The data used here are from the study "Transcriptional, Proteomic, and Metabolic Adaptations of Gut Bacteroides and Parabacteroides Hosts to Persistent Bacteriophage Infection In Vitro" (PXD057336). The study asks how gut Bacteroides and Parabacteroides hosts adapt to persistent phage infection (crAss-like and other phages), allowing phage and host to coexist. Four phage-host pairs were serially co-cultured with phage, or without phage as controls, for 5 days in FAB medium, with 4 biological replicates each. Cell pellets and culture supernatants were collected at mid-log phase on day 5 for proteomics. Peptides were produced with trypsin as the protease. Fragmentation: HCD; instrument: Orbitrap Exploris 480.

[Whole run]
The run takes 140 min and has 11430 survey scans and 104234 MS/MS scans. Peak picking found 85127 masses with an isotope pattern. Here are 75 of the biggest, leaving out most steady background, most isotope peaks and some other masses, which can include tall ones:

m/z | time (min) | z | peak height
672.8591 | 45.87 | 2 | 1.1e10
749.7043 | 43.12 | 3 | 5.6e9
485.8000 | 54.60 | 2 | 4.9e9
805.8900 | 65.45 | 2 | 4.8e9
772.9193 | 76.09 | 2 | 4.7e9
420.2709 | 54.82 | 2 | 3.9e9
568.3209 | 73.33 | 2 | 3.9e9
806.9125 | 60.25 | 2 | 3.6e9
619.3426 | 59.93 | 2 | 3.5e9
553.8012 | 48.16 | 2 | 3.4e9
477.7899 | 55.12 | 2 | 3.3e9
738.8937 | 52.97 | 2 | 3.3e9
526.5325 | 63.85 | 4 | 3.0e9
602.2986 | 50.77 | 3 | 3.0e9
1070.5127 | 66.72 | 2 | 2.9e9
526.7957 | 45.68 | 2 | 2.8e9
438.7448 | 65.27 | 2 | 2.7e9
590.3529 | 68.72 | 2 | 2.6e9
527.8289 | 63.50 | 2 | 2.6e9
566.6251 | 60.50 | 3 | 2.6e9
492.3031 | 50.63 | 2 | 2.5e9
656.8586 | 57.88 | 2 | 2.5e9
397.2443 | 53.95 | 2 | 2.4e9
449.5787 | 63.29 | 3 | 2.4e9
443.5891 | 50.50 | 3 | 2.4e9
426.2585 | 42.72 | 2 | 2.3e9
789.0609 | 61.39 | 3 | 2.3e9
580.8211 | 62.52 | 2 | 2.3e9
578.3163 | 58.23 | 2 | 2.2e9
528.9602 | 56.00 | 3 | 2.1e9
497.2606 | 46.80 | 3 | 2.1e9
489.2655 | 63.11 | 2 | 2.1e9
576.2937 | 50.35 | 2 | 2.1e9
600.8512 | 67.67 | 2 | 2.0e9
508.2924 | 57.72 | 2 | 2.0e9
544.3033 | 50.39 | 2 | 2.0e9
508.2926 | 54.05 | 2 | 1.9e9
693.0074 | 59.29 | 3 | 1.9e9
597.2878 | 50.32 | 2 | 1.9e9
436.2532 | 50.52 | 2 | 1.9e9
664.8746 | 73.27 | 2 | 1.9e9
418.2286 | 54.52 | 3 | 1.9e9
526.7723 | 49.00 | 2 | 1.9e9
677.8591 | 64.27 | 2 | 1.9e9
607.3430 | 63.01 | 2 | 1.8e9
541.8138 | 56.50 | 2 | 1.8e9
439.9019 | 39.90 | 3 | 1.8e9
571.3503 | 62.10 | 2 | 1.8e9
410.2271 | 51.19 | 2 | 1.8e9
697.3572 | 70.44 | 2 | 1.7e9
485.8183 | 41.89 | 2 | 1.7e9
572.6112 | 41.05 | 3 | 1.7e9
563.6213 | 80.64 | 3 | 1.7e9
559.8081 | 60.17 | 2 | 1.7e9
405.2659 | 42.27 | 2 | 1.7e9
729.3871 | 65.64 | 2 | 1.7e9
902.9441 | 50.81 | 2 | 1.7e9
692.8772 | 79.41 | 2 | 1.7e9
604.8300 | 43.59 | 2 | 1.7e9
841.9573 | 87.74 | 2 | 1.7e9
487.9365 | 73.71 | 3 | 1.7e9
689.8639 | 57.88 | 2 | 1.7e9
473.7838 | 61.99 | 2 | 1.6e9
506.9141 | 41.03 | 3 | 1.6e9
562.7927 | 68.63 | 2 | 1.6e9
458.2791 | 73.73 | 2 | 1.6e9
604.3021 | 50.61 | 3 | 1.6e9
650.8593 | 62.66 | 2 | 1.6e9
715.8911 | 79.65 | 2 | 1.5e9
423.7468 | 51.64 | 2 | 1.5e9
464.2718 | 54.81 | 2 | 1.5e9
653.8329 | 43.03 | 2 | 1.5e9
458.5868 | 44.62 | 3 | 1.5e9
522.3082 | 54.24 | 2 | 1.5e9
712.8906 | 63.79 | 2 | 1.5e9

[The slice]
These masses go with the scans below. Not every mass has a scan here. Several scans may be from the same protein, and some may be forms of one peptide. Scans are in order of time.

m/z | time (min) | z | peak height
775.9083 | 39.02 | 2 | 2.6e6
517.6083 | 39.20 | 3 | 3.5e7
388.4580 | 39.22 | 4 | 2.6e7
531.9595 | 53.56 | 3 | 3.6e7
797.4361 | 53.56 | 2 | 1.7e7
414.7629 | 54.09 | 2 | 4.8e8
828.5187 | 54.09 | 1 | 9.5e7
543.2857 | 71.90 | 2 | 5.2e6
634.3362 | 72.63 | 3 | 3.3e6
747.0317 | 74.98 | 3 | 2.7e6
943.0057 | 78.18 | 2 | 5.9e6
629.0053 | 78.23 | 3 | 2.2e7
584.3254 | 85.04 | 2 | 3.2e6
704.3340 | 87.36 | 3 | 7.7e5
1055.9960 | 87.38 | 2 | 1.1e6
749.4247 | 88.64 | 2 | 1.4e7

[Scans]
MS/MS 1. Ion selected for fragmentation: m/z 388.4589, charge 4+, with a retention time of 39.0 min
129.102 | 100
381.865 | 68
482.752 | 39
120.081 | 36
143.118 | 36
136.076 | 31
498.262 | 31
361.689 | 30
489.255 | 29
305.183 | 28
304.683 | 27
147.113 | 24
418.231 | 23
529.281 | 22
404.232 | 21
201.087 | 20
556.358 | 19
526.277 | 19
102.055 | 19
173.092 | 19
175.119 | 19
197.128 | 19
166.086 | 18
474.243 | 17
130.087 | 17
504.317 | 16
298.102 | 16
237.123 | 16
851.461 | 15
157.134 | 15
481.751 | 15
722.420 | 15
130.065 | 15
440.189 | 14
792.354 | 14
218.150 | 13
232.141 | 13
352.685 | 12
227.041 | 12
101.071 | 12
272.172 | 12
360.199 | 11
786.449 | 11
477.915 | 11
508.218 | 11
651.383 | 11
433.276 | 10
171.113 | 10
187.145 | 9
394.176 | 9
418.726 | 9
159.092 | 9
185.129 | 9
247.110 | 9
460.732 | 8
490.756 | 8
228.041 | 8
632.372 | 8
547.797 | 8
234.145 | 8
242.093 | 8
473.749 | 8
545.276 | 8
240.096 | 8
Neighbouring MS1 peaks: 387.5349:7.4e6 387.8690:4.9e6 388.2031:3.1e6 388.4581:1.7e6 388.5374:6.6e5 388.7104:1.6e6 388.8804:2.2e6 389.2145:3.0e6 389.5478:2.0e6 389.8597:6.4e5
Putative IDs:
- GLRGGHSGLEINQGR, probability 99%
Peaks accounted for:
  101.07 Q immonium
  102.06 E immonium
  143.12 a2
  171.11 b2
  175.12 y1
  232.14 y2
  352.69 b8-H2O^2
  360.20 y3
  361.69 b8^2
  418.23 b9^2
  473.75 b10-H2O^2
  474.24 y4
  482.75 b10^2

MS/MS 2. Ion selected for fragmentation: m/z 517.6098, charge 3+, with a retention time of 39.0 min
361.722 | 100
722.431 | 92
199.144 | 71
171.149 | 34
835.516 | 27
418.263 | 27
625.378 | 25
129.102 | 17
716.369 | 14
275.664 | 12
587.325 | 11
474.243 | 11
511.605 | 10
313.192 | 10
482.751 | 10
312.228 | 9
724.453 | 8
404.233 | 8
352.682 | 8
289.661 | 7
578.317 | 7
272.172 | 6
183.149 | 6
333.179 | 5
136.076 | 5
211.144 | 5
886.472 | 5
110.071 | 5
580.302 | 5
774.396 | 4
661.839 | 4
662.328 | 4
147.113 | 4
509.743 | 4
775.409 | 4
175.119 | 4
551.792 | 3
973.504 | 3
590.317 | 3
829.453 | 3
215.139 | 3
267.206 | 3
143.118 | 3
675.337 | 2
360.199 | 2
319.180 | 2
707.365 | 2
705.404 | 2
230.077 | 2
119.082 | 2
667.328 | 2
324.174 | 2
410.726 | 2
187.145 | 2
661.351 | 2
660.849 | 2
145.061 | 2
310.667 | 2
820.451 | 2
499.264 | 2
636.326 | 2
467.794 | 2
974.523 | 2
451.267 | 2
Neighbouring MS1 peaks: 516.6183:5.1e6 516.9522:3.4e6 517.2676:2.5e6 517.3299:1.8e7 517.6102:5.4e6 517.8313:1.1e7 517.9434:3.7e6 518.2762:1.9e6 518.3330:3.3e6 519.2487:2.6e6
Same neutral mass as scan 1, in a different charge state and at about the same time. Shared peaks include that scan's b10^2, y1, y3 and y4.
Putative IDs:
- GLRGGHSGLEINQGR, probability 99%
Peaks accounted for:
  110.07 H immonium
  143.12 a2
  175.12 y1
  289.66 b6^2
  324.17 b7-H2O^2
  333.18 b7^2
  352.68 b8-H2O^2
  360.20 y3
  474.24 y4
  482.75 b10^2
  511.61 p-H2O^3
  578.32 b6
  587.33 y5
  716.37 y6
  829.45 y7
  886.47 y8
  973.50 y9
Likely also present: VVLPPQKPR (2+), giving b2 199.14, y2 272.17, b3 312.23, y5 625.38, y6 722.43, y7 835.52

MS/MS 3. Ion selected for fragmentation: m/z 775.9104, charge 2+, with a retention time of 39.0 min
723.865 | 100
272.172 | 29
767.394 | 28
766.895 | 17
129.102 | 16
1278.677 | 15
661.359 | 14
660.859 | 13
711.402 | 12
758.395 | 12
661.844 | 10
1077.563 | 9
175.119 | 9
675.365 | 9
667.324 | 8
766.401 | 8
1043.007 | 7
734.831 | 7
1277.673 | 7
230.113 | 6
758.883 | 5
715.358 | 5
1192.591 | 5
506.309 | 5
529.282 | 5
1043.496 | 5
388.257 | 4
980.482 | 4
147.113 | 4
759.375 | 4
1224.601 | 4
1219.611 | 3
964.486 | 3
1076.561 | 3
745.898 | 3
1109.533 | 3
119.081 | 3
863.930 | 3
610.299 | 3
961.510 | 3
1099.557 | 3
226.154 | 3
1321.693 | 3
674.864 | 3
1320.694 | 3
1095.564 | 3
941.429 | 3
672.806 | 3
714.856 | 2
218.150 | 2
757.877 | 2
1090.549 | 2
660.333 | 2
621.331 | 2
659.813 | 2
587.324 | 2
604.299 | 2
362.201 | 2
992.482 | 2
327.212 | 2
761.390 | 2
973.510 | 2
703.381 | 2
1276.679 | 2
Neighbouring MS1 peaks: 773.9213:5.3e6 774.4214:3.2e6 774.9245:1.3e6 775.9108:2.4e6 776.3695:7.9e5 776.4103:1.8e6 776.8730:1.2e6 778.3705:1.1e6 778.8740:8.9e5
The same neutral mass as scan 2, at another charge and at about the same time. The peaks in common include that scan's y1, y5 and y9.
Putative IDs:
- GLRGGHSGLEINQGR, probability 90%
Peaks accounted for:
  175.12 y1
  327.21 b3
  587.32 y5
  604.30 y12-NH3^2
  660.33 b13^2
  766.90 p-H2O^2
  767.39 p-NH3^2
  964.49 b10
  973.51 y9
  1077.56 b11
  1224.60 y12

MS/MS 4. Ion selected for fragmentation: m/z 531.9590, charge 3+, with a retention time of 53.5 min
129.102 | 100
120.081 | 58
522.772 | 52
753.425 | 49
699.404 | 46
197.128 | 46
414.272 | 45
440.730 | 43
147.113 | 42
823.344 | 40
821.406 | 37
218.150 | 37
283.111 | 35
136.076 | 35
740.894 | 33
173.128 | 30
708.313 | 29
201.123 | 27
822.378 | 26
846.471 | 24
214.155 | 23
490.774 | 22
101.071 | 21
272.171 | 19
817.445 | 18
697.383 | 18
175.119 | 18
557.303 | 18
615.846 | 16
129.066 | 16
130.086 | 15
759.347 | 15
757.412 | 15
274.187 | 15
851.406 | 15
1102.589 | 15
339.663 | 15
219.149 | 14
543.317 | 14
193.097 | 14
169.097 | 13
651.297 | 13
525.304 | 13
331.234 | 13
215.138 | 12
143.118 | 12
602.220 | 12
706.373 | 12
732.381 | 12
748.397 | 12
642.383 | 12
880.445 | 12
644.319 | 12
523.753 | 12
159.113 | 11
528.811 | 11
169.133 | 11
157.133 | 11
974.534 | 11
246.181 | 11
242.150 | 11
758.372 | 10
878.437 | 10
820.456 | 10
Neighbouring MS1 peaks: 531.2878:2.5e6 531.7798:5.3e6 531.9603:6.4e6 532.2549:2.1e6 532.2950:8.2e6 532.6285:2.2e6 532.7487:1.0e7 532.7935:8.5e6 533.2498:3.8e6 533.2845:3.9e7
Putative IDs:
- LSYKQQFGVEPAVK, probability 99%
Peaks accounted for:
  101.07 Q immonium
  120.08 F immonium
  129.10 y1-H2O
  130.09 y1-NH3
  136.08 Y immonium
  147.11 y1
  159.11 y3^2
  173.13 a2
  201.12 b2
  246.18 y2
  414.27 y4
  525.30 y5-H2O
  543.32 y5
  615.85 y11^2
  642.38 y6
  697.38 y12^2
  699.40 y7
  732.38 y13-NH3^2
  740.89 y13^2
  748.40 b6
  846.47 y8
  878.44 b7-NH3
  974.53 y9
  1102.59 y10

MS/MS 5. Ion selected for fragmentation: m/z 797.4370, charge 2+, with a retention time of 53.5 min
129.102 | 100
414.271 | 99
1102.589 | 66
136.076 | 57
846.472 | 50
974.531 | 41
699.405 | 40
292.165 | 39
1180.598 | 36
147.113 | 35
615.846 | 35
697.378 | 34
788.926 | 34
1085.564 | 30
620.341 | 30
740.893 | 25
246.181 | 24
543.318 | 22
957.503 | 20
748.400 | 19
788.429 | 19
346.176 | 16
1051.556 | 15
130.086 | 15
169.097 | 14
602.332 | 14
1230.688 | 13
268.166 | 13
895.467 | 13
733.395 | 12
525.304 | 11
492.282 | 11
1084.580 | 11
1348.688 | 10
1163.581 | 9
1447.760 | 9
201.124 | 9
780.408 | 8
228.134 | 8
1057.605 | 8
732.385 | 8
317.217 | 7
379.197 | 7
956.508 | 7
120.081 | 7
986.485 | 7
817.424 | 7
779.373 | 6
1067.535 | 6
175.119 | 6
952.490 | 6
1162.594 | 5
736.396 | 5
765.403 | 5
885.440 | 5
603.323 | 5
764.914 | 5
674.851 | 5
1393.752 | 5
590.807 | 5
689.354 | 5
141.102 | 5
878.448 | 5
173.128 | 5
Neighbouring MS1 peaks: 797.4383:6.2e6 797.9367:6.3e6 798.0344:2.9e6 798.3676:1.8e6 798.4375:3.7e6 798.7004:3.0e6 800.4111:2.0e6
The same neutral mass as scan 4, at another charge and at about the same time. The peaks in common include that scan's y5, y7, y8, y9, y10, y11^2, y12^2 and y13^2.
Putative IDs:
- LSYKQQFGVEPAVK, probability 99%
Peaks accounted for:
  120.08 F immonium
  129.10 y1-H2O
  130.09 y1-NH3
  136.08 Y immonium
  141.10 int PA-CO
  147.11 y1
  169.10 int PA
  173.13 a2
  201.12 b2
  246.18 y2
  268.17 int PAV
  292.17 int YK
  317.22 y3
  346.18 b3-H2O
  379.20 int SYK
  414.27 y4
  492.28 b4
  525.30 y5-H2O
  543.32 y5
  590.81 b10^2
  602.33 b5-H2O
  615.85 y11^2
  620.34 b5
  674.85 b12^2
  697.38 y12^2
  699.41 y7
  732.39 y13-NH3^2
  740.89 y13^2
  748.40 b6
  788.43 p-H2O^2
  788.93 p-NH3^2
  846.47 y8
  878.45 b7-NH3
  895.47 b7
  952.49 b8
  957.50 y9-NH3
  974.53 y9
  1051.56 b9
  1084.58 y10-H2O
  1085.56 y10-NH3
  1102.59 y10
  1162.59 b10-H2O
  1163.58 b10-NH3
  1180.60 b10
  1230.69 y11
  1348.69 b12
  1393.75 y12
  1447.76 b13

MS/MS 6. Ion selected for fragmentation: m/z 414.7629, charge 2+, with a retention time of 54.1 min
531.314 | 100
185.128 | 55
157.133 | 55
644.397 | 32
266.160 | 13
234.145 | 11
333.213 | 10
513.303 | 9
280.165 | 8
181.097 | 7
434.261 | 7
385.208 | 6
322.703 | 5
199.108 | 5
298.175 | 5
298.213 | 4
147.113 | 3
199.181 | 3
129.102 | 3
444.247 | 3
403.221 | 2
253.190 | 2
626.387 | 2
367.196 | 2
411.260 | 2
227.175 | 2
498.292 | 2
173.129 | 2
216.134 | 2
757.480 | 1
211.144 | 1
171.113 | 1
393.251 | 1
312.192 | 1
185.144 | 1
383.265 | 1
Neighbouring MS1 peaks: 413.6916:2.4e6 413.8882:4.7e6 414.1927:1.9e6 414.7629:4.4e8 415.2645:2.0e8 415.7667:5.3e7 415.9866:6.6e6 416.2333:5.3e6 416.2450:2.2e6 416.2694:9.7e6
Putative IDs:
- ALIPTVSK, probability 99%
Peaks accounted for:
  129.10 y1-H2O
  147.11 y1
  157.13 a2
  171.11 int PT-CO
  181.10 int PT-H2O
  185.13 b2
  199.11 int PT
  199.18 int LI-CO
  211.14 int IP
  216.13 y2-H2O
  227.18 int LI
  234.15 y2
  266.16 y5^2
  280.17 int PTV-H2O
  298.18 int PTV
  298.21 b3
  312.19 int IPT
  322.70 y6^2
  333.21 y3
  385.21 int PTVS
  411.26 int IPTV
  434.26 y4
  513.30 y5-H2O
  531.31 y5
  626.39 y6-H2O
  644.40 y6
  757.48 y7

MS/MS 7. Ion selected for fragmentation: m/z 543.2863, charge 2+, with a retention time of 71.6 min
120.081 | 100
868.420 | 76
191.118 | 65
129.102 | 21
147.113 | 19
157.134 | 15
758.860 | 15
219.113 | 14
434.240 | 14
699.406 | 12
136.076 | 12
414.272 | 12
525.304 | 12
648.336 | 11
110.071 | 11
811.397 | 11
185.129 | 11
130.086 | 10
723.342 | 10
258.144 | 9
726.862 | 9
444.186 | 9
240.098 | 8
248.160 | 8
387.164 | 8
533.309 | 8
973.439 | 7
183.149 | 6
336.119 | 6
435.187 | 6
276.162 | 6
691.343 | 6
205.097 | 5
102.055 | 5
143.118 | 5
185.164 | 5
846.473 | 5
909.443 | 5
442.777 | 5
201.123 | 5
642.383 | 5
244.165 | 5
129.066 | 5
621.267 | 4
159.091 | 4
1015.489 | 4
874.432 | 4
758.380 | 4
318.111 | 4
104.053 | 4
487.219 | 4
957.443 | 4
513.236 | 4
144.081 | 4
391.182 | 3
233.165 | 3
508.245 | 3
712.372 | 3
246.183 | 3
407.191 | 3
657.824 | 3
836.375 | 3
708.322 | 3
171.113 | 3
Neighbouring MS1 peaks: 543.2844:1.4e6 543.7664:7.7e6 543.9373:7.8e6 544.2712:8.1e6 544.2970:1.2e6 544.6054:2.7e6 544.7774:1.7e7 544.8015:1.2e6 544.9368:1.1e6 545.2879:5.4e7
Against scan 4, this peptide measures about 508.30 Da lighter. Recurring here: that scan's y1, y2, y4, y6, y7 and y8. Shifted by that mass: scan 4's b6 to 240.10 (b2 here).
Putative IDs:
- (-17.03)-QQFGVEPAVK, probability 99%
Peaks accounted for:
  102.06 E immonium
  120.08 F immonium
  129.10 y1-H2O
  130.09 y1-NH3
  147.11 y1
  240.10 b2
  246.18 y2
  387.16 b3
  414.27 y4
  444.19 b4
  525.30 y5-H2O
  642.38 y6
  699.41 y7
  846.47 y8

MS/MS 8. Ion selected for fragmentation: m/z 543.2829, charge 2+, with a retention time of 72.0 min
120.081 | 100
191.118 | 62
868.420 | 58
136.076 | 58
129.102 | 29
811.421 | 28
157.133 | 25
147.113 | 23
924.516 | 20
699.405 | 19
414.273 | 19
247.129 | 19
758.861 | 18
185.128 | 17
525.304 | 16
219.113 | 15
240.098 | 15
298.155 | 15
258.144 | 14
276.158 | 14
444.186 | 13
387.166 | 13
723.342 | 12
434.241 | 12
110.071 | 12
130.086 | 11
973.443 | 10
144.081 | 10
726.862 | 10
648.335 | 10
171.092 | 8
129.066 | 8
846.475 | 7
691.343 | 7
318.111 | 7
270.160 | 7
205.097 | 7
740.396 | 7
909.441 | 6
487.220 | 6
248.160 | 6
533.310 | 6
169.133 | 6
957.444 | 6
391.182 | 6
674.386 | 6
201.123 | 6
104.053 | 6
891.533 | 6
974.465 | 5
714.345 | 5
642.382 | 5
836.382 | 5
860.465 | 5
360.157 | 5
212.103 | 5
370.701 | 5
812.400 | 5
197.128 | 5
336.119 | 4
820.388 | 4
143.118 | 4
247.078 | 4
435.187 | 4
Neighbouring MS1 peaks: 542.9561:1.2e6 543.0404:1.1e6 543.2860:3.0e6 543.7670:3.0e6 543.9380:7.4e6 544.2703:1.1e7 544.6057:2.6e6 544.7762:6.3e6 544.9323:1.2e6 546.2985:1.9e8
The same precursor as scan 7 and at about the same time. The peaks in common include that scan's b2, b3, b4, y1, y4, y6, y7 and y8.
Putative IDs:
- (-17.03)-QQFGVEPAVK, probability 99%
Peaks accounted for:
  120.08 F immonium
  129.10 y1-H2O
  130.09 y1-NH3
  147.11 y1
  212.10 a2
  240.10 b2
  387.17 b3
  414.27 y4
  444.19 b4
  525.30 y5-H2O
  642.38 y6
  699.41 y7
  846.48 y8

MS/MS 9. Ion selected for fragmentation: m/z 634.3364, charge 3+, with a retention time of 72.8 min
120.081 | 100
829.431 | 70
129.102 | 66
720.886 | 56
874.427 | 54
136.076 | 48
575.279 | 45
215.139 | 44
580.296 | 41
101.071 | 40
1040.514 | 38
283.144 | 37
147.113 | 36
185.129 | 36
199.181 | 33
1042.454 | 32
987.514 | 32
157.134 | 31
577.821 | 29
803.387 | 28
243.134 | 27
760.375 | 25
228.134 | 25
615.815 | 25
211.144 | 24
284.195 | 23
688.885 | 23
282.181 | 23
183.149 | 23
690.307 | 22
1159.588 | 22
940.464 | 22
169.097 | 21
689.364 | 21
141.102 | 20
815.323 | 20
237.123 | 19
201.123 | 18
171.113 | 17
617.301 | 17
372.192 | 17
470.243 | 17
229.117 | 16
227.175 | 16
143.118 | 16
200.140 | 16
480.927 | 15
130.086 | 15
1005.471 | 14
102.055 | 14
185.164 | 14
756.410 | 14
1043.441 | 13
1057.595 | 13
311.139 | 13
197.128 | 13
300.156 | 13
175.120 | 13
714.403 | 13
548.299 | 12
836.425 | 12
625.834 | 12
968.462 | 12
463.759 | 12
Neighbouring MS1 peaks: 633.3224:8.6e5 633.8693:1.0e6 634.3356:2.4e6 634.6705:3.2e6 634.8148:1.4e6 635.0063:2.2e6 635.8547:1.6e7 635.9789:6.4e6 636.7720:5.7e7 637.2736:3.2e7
Putative IDs:
- ELFAPLAPAADKGNAIM(+15.99)R, probability 90%
Peaks accounted for:
  102.06 a1
  120.08 F immonium
  175.12 y1
  215.14 a2
  243.13 b2
  282.18 int APL
  372.19 b3-H2O
  548.30 y11-CH4SO^2
  580.30 y11^2
  615.82 y12^2
  688.89 y14-CH4SO^2
  689.36 b14-H2O^2
  720.89 y14^2
  756.41 y15^2
  1159.59 y11

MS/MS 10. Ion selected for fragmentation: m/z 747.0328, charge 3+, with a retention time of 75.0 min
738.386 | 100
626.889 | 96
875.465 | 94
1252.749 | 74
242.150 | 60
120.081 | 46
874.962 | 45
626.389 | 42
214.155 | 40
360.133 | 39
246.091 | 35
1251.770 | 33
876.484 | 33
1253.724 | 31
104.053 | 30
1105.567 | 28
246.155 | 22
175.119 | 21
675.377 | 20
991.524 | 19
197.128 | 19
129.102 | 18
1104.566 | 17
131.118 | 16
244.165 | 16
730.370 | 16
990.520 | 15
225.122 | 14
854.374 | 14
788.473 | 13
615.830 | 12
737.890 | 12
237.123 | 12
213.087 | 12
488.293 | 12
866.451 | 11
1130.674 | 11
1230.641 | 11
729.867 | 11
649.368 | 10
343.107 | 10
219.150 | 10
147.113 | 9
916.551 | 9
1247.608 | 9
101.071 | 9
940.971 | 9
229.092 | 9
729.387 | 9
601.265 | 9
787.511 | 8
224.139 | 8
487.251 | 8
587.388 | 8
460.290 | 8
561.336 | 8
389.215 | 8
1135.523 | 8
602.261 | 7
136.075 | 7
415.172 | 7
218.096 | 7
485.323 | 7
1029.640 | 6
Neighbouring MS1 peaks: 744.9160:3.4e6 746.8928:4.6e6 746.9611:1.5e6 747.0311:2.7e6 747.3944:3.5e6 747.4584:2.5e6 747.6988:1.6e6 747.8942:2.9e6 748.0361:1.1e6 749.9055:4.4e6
Putative IDs:
- MNNMPDTSSMTLESIALQKK, probability 90%
Peaks accounted for:
  101.07 Q immonium
  104.05 M immonium
  129.10 y1-H2O
  147.11 y1
  218.10 a2
  246.09 b2
  343.11 b3-NH3
  360.13 b3
  587.39 y5
  787.51 y7
  866.45 y16-NH3^2
  874.96 y16^2
  875.47 y16^2 isotope
  916.55 y8
  1029.64 y9
  1130.67 y10
Likely also present: QLFNDSLNTTLAR (2+), giving y1 175.12, b2 242.15, y2 246.16, y4 460.29, y5 561.34, y6 675.38, y9 990.52, y10 1104.57

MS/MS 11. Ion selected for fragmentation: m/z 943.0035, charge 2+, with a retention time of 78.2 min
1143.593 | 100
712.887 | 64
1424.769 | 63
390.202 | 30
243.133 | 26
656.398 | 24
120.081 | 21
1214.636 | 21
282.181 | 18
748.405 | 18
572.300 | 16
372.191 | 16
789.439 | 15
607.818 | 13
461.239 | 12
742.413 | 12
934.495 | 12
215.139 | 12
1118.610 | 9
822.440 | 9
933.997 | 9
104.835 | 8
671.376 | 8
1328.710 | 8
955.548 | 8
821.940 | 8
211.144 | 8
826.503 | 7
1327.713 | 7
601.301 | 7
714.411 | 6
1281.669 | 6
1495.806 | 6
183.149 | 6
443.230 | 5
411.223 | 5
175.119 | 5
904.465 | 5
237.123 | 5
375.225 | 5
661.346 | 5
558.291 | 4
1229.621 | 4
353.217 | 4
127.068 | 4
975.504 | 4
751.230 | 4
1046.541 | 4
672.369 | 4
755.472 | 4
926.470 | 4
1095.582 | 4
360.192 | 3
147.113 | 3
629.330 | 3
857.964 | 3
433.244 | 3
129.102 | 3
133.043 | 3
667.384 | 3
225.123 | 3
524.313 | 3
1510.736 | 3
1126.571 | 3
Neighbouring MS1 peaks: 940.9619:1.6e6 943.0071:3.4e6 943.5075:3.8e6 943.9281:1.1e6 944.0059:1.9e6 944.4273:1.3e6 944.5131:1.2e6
Against scan 9, the neutral mass is about 15.99 Da lighter. Shared peaks include scan 9's b2 and y1. Moved by the same mass, divided by the ion's charge: scan 9's y11 to 1143.59, y11^2 to 572.30, y12^2 to 607.82, y14^2 to 712.89, y15^2 to 748.41.
Putative IDs:
- ELFAPLAPAADKGNAIMR, probability 99%
Peaks accounted for:
  120.08 F immonium
  175.12 y1
  183.15 int PL-CO
  211.14 int PL
  215.14 a2
  225.12 b2-H2O
  243.13 b2
  282.18 int APL
  353.22 int APLA
  372.19 b3-H2O
  390.20 b3
  433.24 a4
  443.23 b4-H2O
  461.24 b4
  558.29 b5
  572.30 y11^2
  607.82 y12^2
  661.35 y6
  671.38 b6
  712.89 y14^2
  742.41 b7
  748.41 y15^2
  789.44 y7
  821.94 y16^2
  822.44 y16^2 isotope
  904.47 y8
  934.00 p-H2O^2
  934.50 p-NH3^2
  975.50 y9
  1046.54 y10
  1126.57 y11-NH3
  1143.59 y11
  1214.64 y12
  1327.71 y13
  1328.71 y13 isotope
  1424.77 y14
  1495.81 y15

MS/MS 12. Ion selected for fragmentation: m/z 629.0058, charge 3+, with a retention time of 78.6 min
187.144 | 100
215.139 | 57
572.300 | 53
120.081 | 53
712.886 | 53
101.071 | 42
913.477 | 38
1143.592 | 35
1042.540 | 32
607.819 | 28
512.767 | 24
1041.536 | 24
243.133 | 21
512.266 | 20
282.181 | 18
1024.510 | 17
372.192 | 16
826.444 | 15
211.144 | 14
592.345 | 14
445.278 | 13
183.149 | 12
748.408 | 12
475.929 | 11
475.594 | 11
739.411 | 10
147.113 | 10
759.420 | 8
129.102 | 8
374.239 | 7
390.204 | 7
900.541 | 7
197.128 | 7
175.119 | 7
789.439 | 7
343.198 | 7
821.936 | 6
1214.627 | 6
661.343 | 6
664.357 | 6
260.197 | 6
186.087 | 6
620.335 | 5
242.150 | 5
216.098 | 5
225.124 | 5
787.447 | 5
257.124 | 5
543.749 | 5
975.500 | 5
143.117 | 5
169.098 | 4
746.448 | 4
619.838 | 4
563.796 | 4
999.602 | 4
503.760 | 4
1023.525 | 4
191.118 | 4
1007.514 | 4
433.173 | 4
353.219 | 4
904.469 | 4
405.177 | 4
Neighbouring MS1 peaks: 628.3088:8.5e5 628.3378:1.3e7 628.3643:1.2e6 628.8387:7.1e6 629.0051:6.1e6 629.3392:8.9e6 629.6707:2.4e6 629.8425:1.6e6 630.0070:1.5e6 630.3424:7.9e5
Same neutral mass as scan 11, in a different charge state and at about the same time. Recurring here: that scan's y9, y11, y11^2, y12, y12^2, y14^2, y15^2 and y16^2.
Putative IDs:
- ELFAPLAPAADKGNAIMR, probability 99%
Peaks accounted for:
  120.08 F immonium
  169.10 int AP
  175.12 y1
  183.15 int PL-CO
  186.09 int NA
  211.14 int PL
  215.14 a2
  225.12 b2-H2O
  243.13 b2
  282.18 int APL
  353.22 int APLA
  372.19 b3-H2O
  390.20 b3
  572.30 y11^2
  607.82 y12^2
  661.34 y6
  664.36 y13^2
  712.89 y14^2
  748.41 y15^2
  789.44 y7
  821.94 y16^2
  904.47 y8
  975.50 y9
  1143.59 y11
  1214.63 y12
Likely also present: TLQSSFFANLK (2+), giving y1 147.11, y2 260.20, b3 343.20, y3 374.24, y4 445.28, y5 592.35, y6 739.41, y7 826.44, y8 913.48, y9 1041.54

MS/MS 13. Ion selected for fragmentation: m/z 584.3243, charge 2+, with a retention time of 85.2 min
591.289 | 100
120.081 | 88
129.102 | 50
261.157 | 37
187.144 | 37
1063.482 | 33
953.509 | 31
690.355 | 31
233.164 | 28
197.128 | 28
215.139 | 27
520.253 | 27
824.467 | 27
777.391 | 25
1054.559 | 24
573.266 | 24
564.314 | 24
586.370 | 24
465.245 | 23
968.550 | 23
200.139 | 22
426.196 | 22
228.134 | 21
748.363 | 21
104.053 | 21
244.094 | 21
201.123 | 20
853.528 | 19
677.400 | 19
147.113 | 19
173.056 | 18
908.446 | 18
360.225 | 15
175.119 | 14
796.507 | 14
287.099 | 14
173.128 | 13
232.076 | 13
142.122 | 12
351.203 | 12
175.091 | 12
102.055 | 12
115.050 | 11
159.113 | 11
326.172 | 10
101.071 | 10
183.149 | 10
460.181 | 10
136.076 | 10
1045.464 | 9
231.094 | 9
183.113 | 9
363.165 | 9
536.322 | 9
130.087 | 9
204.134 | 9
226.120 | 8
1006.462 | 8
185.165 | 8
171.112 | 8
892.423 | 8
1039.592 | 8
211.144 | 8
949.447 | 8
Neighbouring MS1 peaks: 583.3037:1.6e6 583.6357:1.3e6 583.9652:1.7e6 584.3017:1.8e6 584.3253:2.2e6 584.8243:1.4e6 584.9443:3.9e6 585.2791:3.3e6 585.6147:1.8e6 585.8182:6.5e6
Putative IDs:
- ITEFLVNFGK, probability 99%
Peaks accounted for:
  102.06 E immonium
  120.08 F immonium
  129.10 y1-H2O
  130.09 y1-NH3
  147.11 y1
  187.14 a2
  197.13 b2-H2O
  204.13 y2
  215.14 b2
  326.17 b3-H2O
  351.20 y3
  465.25 y4
  564.31 y5
  677.40 y6
  824.47 y7
  953.51 y8
  1054.56 y9

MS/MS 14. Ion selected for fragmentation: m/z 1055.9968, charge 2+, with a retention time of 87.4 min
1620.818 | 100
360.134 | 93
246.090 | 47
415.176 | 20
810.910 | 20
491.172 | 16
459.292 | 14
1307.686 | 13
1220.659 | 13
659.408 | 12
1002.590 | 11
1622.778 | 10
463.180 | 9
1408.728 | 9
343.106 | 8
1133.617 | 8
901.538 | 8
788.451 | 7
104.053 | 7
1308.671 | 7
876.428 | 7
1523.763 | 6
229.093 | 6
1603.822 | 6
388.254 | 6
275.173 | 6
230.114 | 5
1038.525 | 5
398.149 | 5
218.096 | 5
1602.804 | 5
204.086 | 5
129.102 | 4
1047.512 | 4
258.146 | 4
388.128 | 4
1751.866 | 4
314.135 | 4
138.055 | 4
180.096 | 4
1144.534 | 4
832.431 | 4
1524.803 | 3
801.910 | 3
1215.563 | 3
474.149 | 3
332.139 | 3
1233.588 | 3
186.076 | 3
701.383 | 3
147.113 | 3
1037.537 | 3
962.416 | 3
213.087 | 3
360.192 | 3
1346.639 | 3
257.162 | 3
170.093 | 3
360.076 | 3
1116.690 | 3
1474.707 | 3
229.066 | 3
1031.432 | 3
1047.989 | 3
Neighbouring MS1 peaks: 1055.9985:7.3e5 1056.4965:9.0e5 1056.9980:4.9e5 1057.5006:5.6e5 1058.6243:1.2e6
Against scan 10, the neutral mass is about 128.10 Da lighter. Shared peaks include scan 10's b2, b3 and y1. Shifted by that mass: scan 10's y5 to 459.29 (y4 here), y7 to 659.41 (y6 here), y8 to 788.45 (y7 here), y9 to 901.54 (y8 here), y10 to 1002.59 (y9 here).
Putative IDs:
- MNNMPDTSSMTLESIALQK, probability 99%
Peaks accounted for:
  104.05 M immonium
  129.10 y1-H2O
  147.11 y1
  213.09 int PD
  218.10 a2
  229.07 b2-NH3
  229.09 int NN
  246.09 b2
  257.16 y2-H2O
  258.15 y2-NH3
  275.17 y2
  314.14 int PDT
  332.14 a3
  343.11 b3-NH3
  360.13 b3
  388.25 y3
  459.29 y4
  463.18 a4
  474.15 b4-NH3
  491.17 b4
  659.41 y6
  788.45 y7
  801.91 y15-H2O^2
  810.91 y15^2
  876.43 y16^2
  901.54 y8
  1002.59 y9
  1133.62 y10
  1220.66 y11
  1307.69 y12
  1408.73 y13
  1523.76 y14
  1602.80 y15-H2O
  1620.82 y15
  1751.87 y16

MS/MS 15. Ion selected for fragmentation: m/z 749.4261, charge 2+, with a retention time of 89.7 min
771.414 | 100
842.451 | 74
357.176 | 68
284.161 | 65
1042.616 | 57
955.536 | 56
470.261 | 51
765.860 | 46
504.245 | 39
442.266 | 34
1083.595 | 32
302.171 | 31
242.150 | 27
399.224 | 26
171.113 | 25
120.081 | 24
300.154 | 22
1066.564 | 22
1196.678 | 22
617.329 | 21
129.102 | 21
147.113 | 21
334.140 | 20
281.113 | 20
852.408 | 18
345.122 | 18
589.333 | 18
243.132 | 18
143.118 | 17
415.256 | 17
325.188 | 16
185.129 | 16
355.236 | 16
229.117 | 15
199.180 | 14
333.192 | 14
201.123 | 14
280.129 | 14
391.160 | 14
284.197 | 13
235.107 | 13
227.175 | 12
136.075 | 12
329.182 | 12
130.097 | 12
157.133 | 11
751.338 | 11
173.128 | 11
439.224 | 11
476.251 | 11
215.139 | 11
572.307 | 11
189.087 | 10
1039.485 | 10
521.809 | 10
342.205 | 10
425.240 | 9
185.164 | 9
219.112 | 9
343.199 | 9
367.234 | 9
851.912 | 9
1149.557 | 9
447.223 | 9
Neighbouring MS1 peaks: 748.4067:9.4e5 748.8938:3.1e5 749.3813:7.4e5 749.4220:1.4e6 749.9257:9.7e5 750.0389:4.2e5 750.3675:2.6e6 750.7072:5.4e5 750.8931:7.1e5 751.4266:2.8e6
Putative IDs:
- STILQLAPQNVWK, probability 99%
Peaks accounted for:
  129.10 y1-H2O
  147.11 y1
  189.09 b2
  284.16 b3-H2O
  302.17 b3
  333.19 y2
  355.24 int ILQ
  415.26 b4
  771.41 y6
  842.45 y7
  955.54 y8
  1066.56 y9-NH3
  1083.60 y9
  1196.68 y10

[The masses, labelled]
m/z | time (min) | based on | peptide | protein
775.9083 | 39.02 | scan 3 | GLRGGHSGLEINQGR | Cytosol non-specific dipeptidase (A0A6N2WAA4)
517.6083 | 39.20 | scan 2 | GLRGGHSGLEINQGR | Cytosol non-specific dipeptidase (A0A6N2WAA4)
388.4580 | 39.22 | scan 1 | GLRGGHSGLEINQGR | Cytosol non-specific dipeptidase (A0A6N2WAA4)
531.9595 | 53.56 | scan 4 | LSYKQQFGVEPAVK | Cytosol non-specific dipeptidase (A0A6N2WAA4)
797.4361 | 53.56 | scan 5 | LSYKQQFGVEPAVK | Cytosol non-specific dipeptidase (A0A6N2WAA4)
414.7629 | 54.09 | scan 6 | ALIPTVSK | Cytosol non-specific dipeptidase (A0A6N2WAA4)
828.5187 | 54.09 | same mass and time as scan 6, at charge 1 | ALIPTVSK | Cytosol non-specific dipeptidase (A0A6N2WAA4)
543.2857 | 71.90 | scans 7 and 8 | (-17.03)-QQFGVEPAVK | Cytosol non-specific dipeptidase (A0A6N2WAA4)
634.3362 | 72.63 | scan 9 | ELFAPLAPAADKGNAIM(+15.99)R | Uncharacterized protein (A0A412Y9N5)
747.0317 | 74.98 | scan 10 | MNNMPDTSSMTLESIALQKK | Uncharacterized protein (A0A412Y9N5)
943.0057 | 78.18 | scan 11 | ELFAPLAPAADKGNAIMR | Uncharacterized protein (A0A412Y9N5)
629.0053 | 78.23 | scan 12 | ELFAPLAPAADKGNAIMR | Uncharacterized protein (A0A412Y9N5)
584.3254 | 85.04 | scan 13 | ITEFLVNFGK | Cytosol non-specific dipeptidase (A0A6N2WAA4)
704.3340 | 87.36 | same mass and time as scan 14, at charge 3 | MNNMPDTSSMTLESIALQK | Uncharacterized protein (A0A412Y9N5)
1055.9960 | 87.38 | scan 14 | MNNMPDTSSMTLESIALQK | Uncharacterized protein (A0A412Y9N5)
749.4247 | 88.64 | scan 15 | STILQLAPQNVWK | Cytosol non-specific dipeptidase (A0A6N2WAA4)

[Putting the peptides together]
- Scans 1, 2, 3, 4, 5, 6, 7, 8, 13 and 15: 6 peptides of Cytosol non-specific dipeptidase (pepD_2, A0A6N2WAA4, Bacteroides intestinalis). These scans cover residues 2-14, 32-41, 210-224, 413-426 and 463-470 of its 485 residues.
- Scans 9, 10, 11, 12 and 14: 3 peptides of Uncharacterized protein (DW712_01440, A0A412Y9N5, Bacteroides intestinalis). These scans cover residues 1-20 and 39-56 of its 86 residues.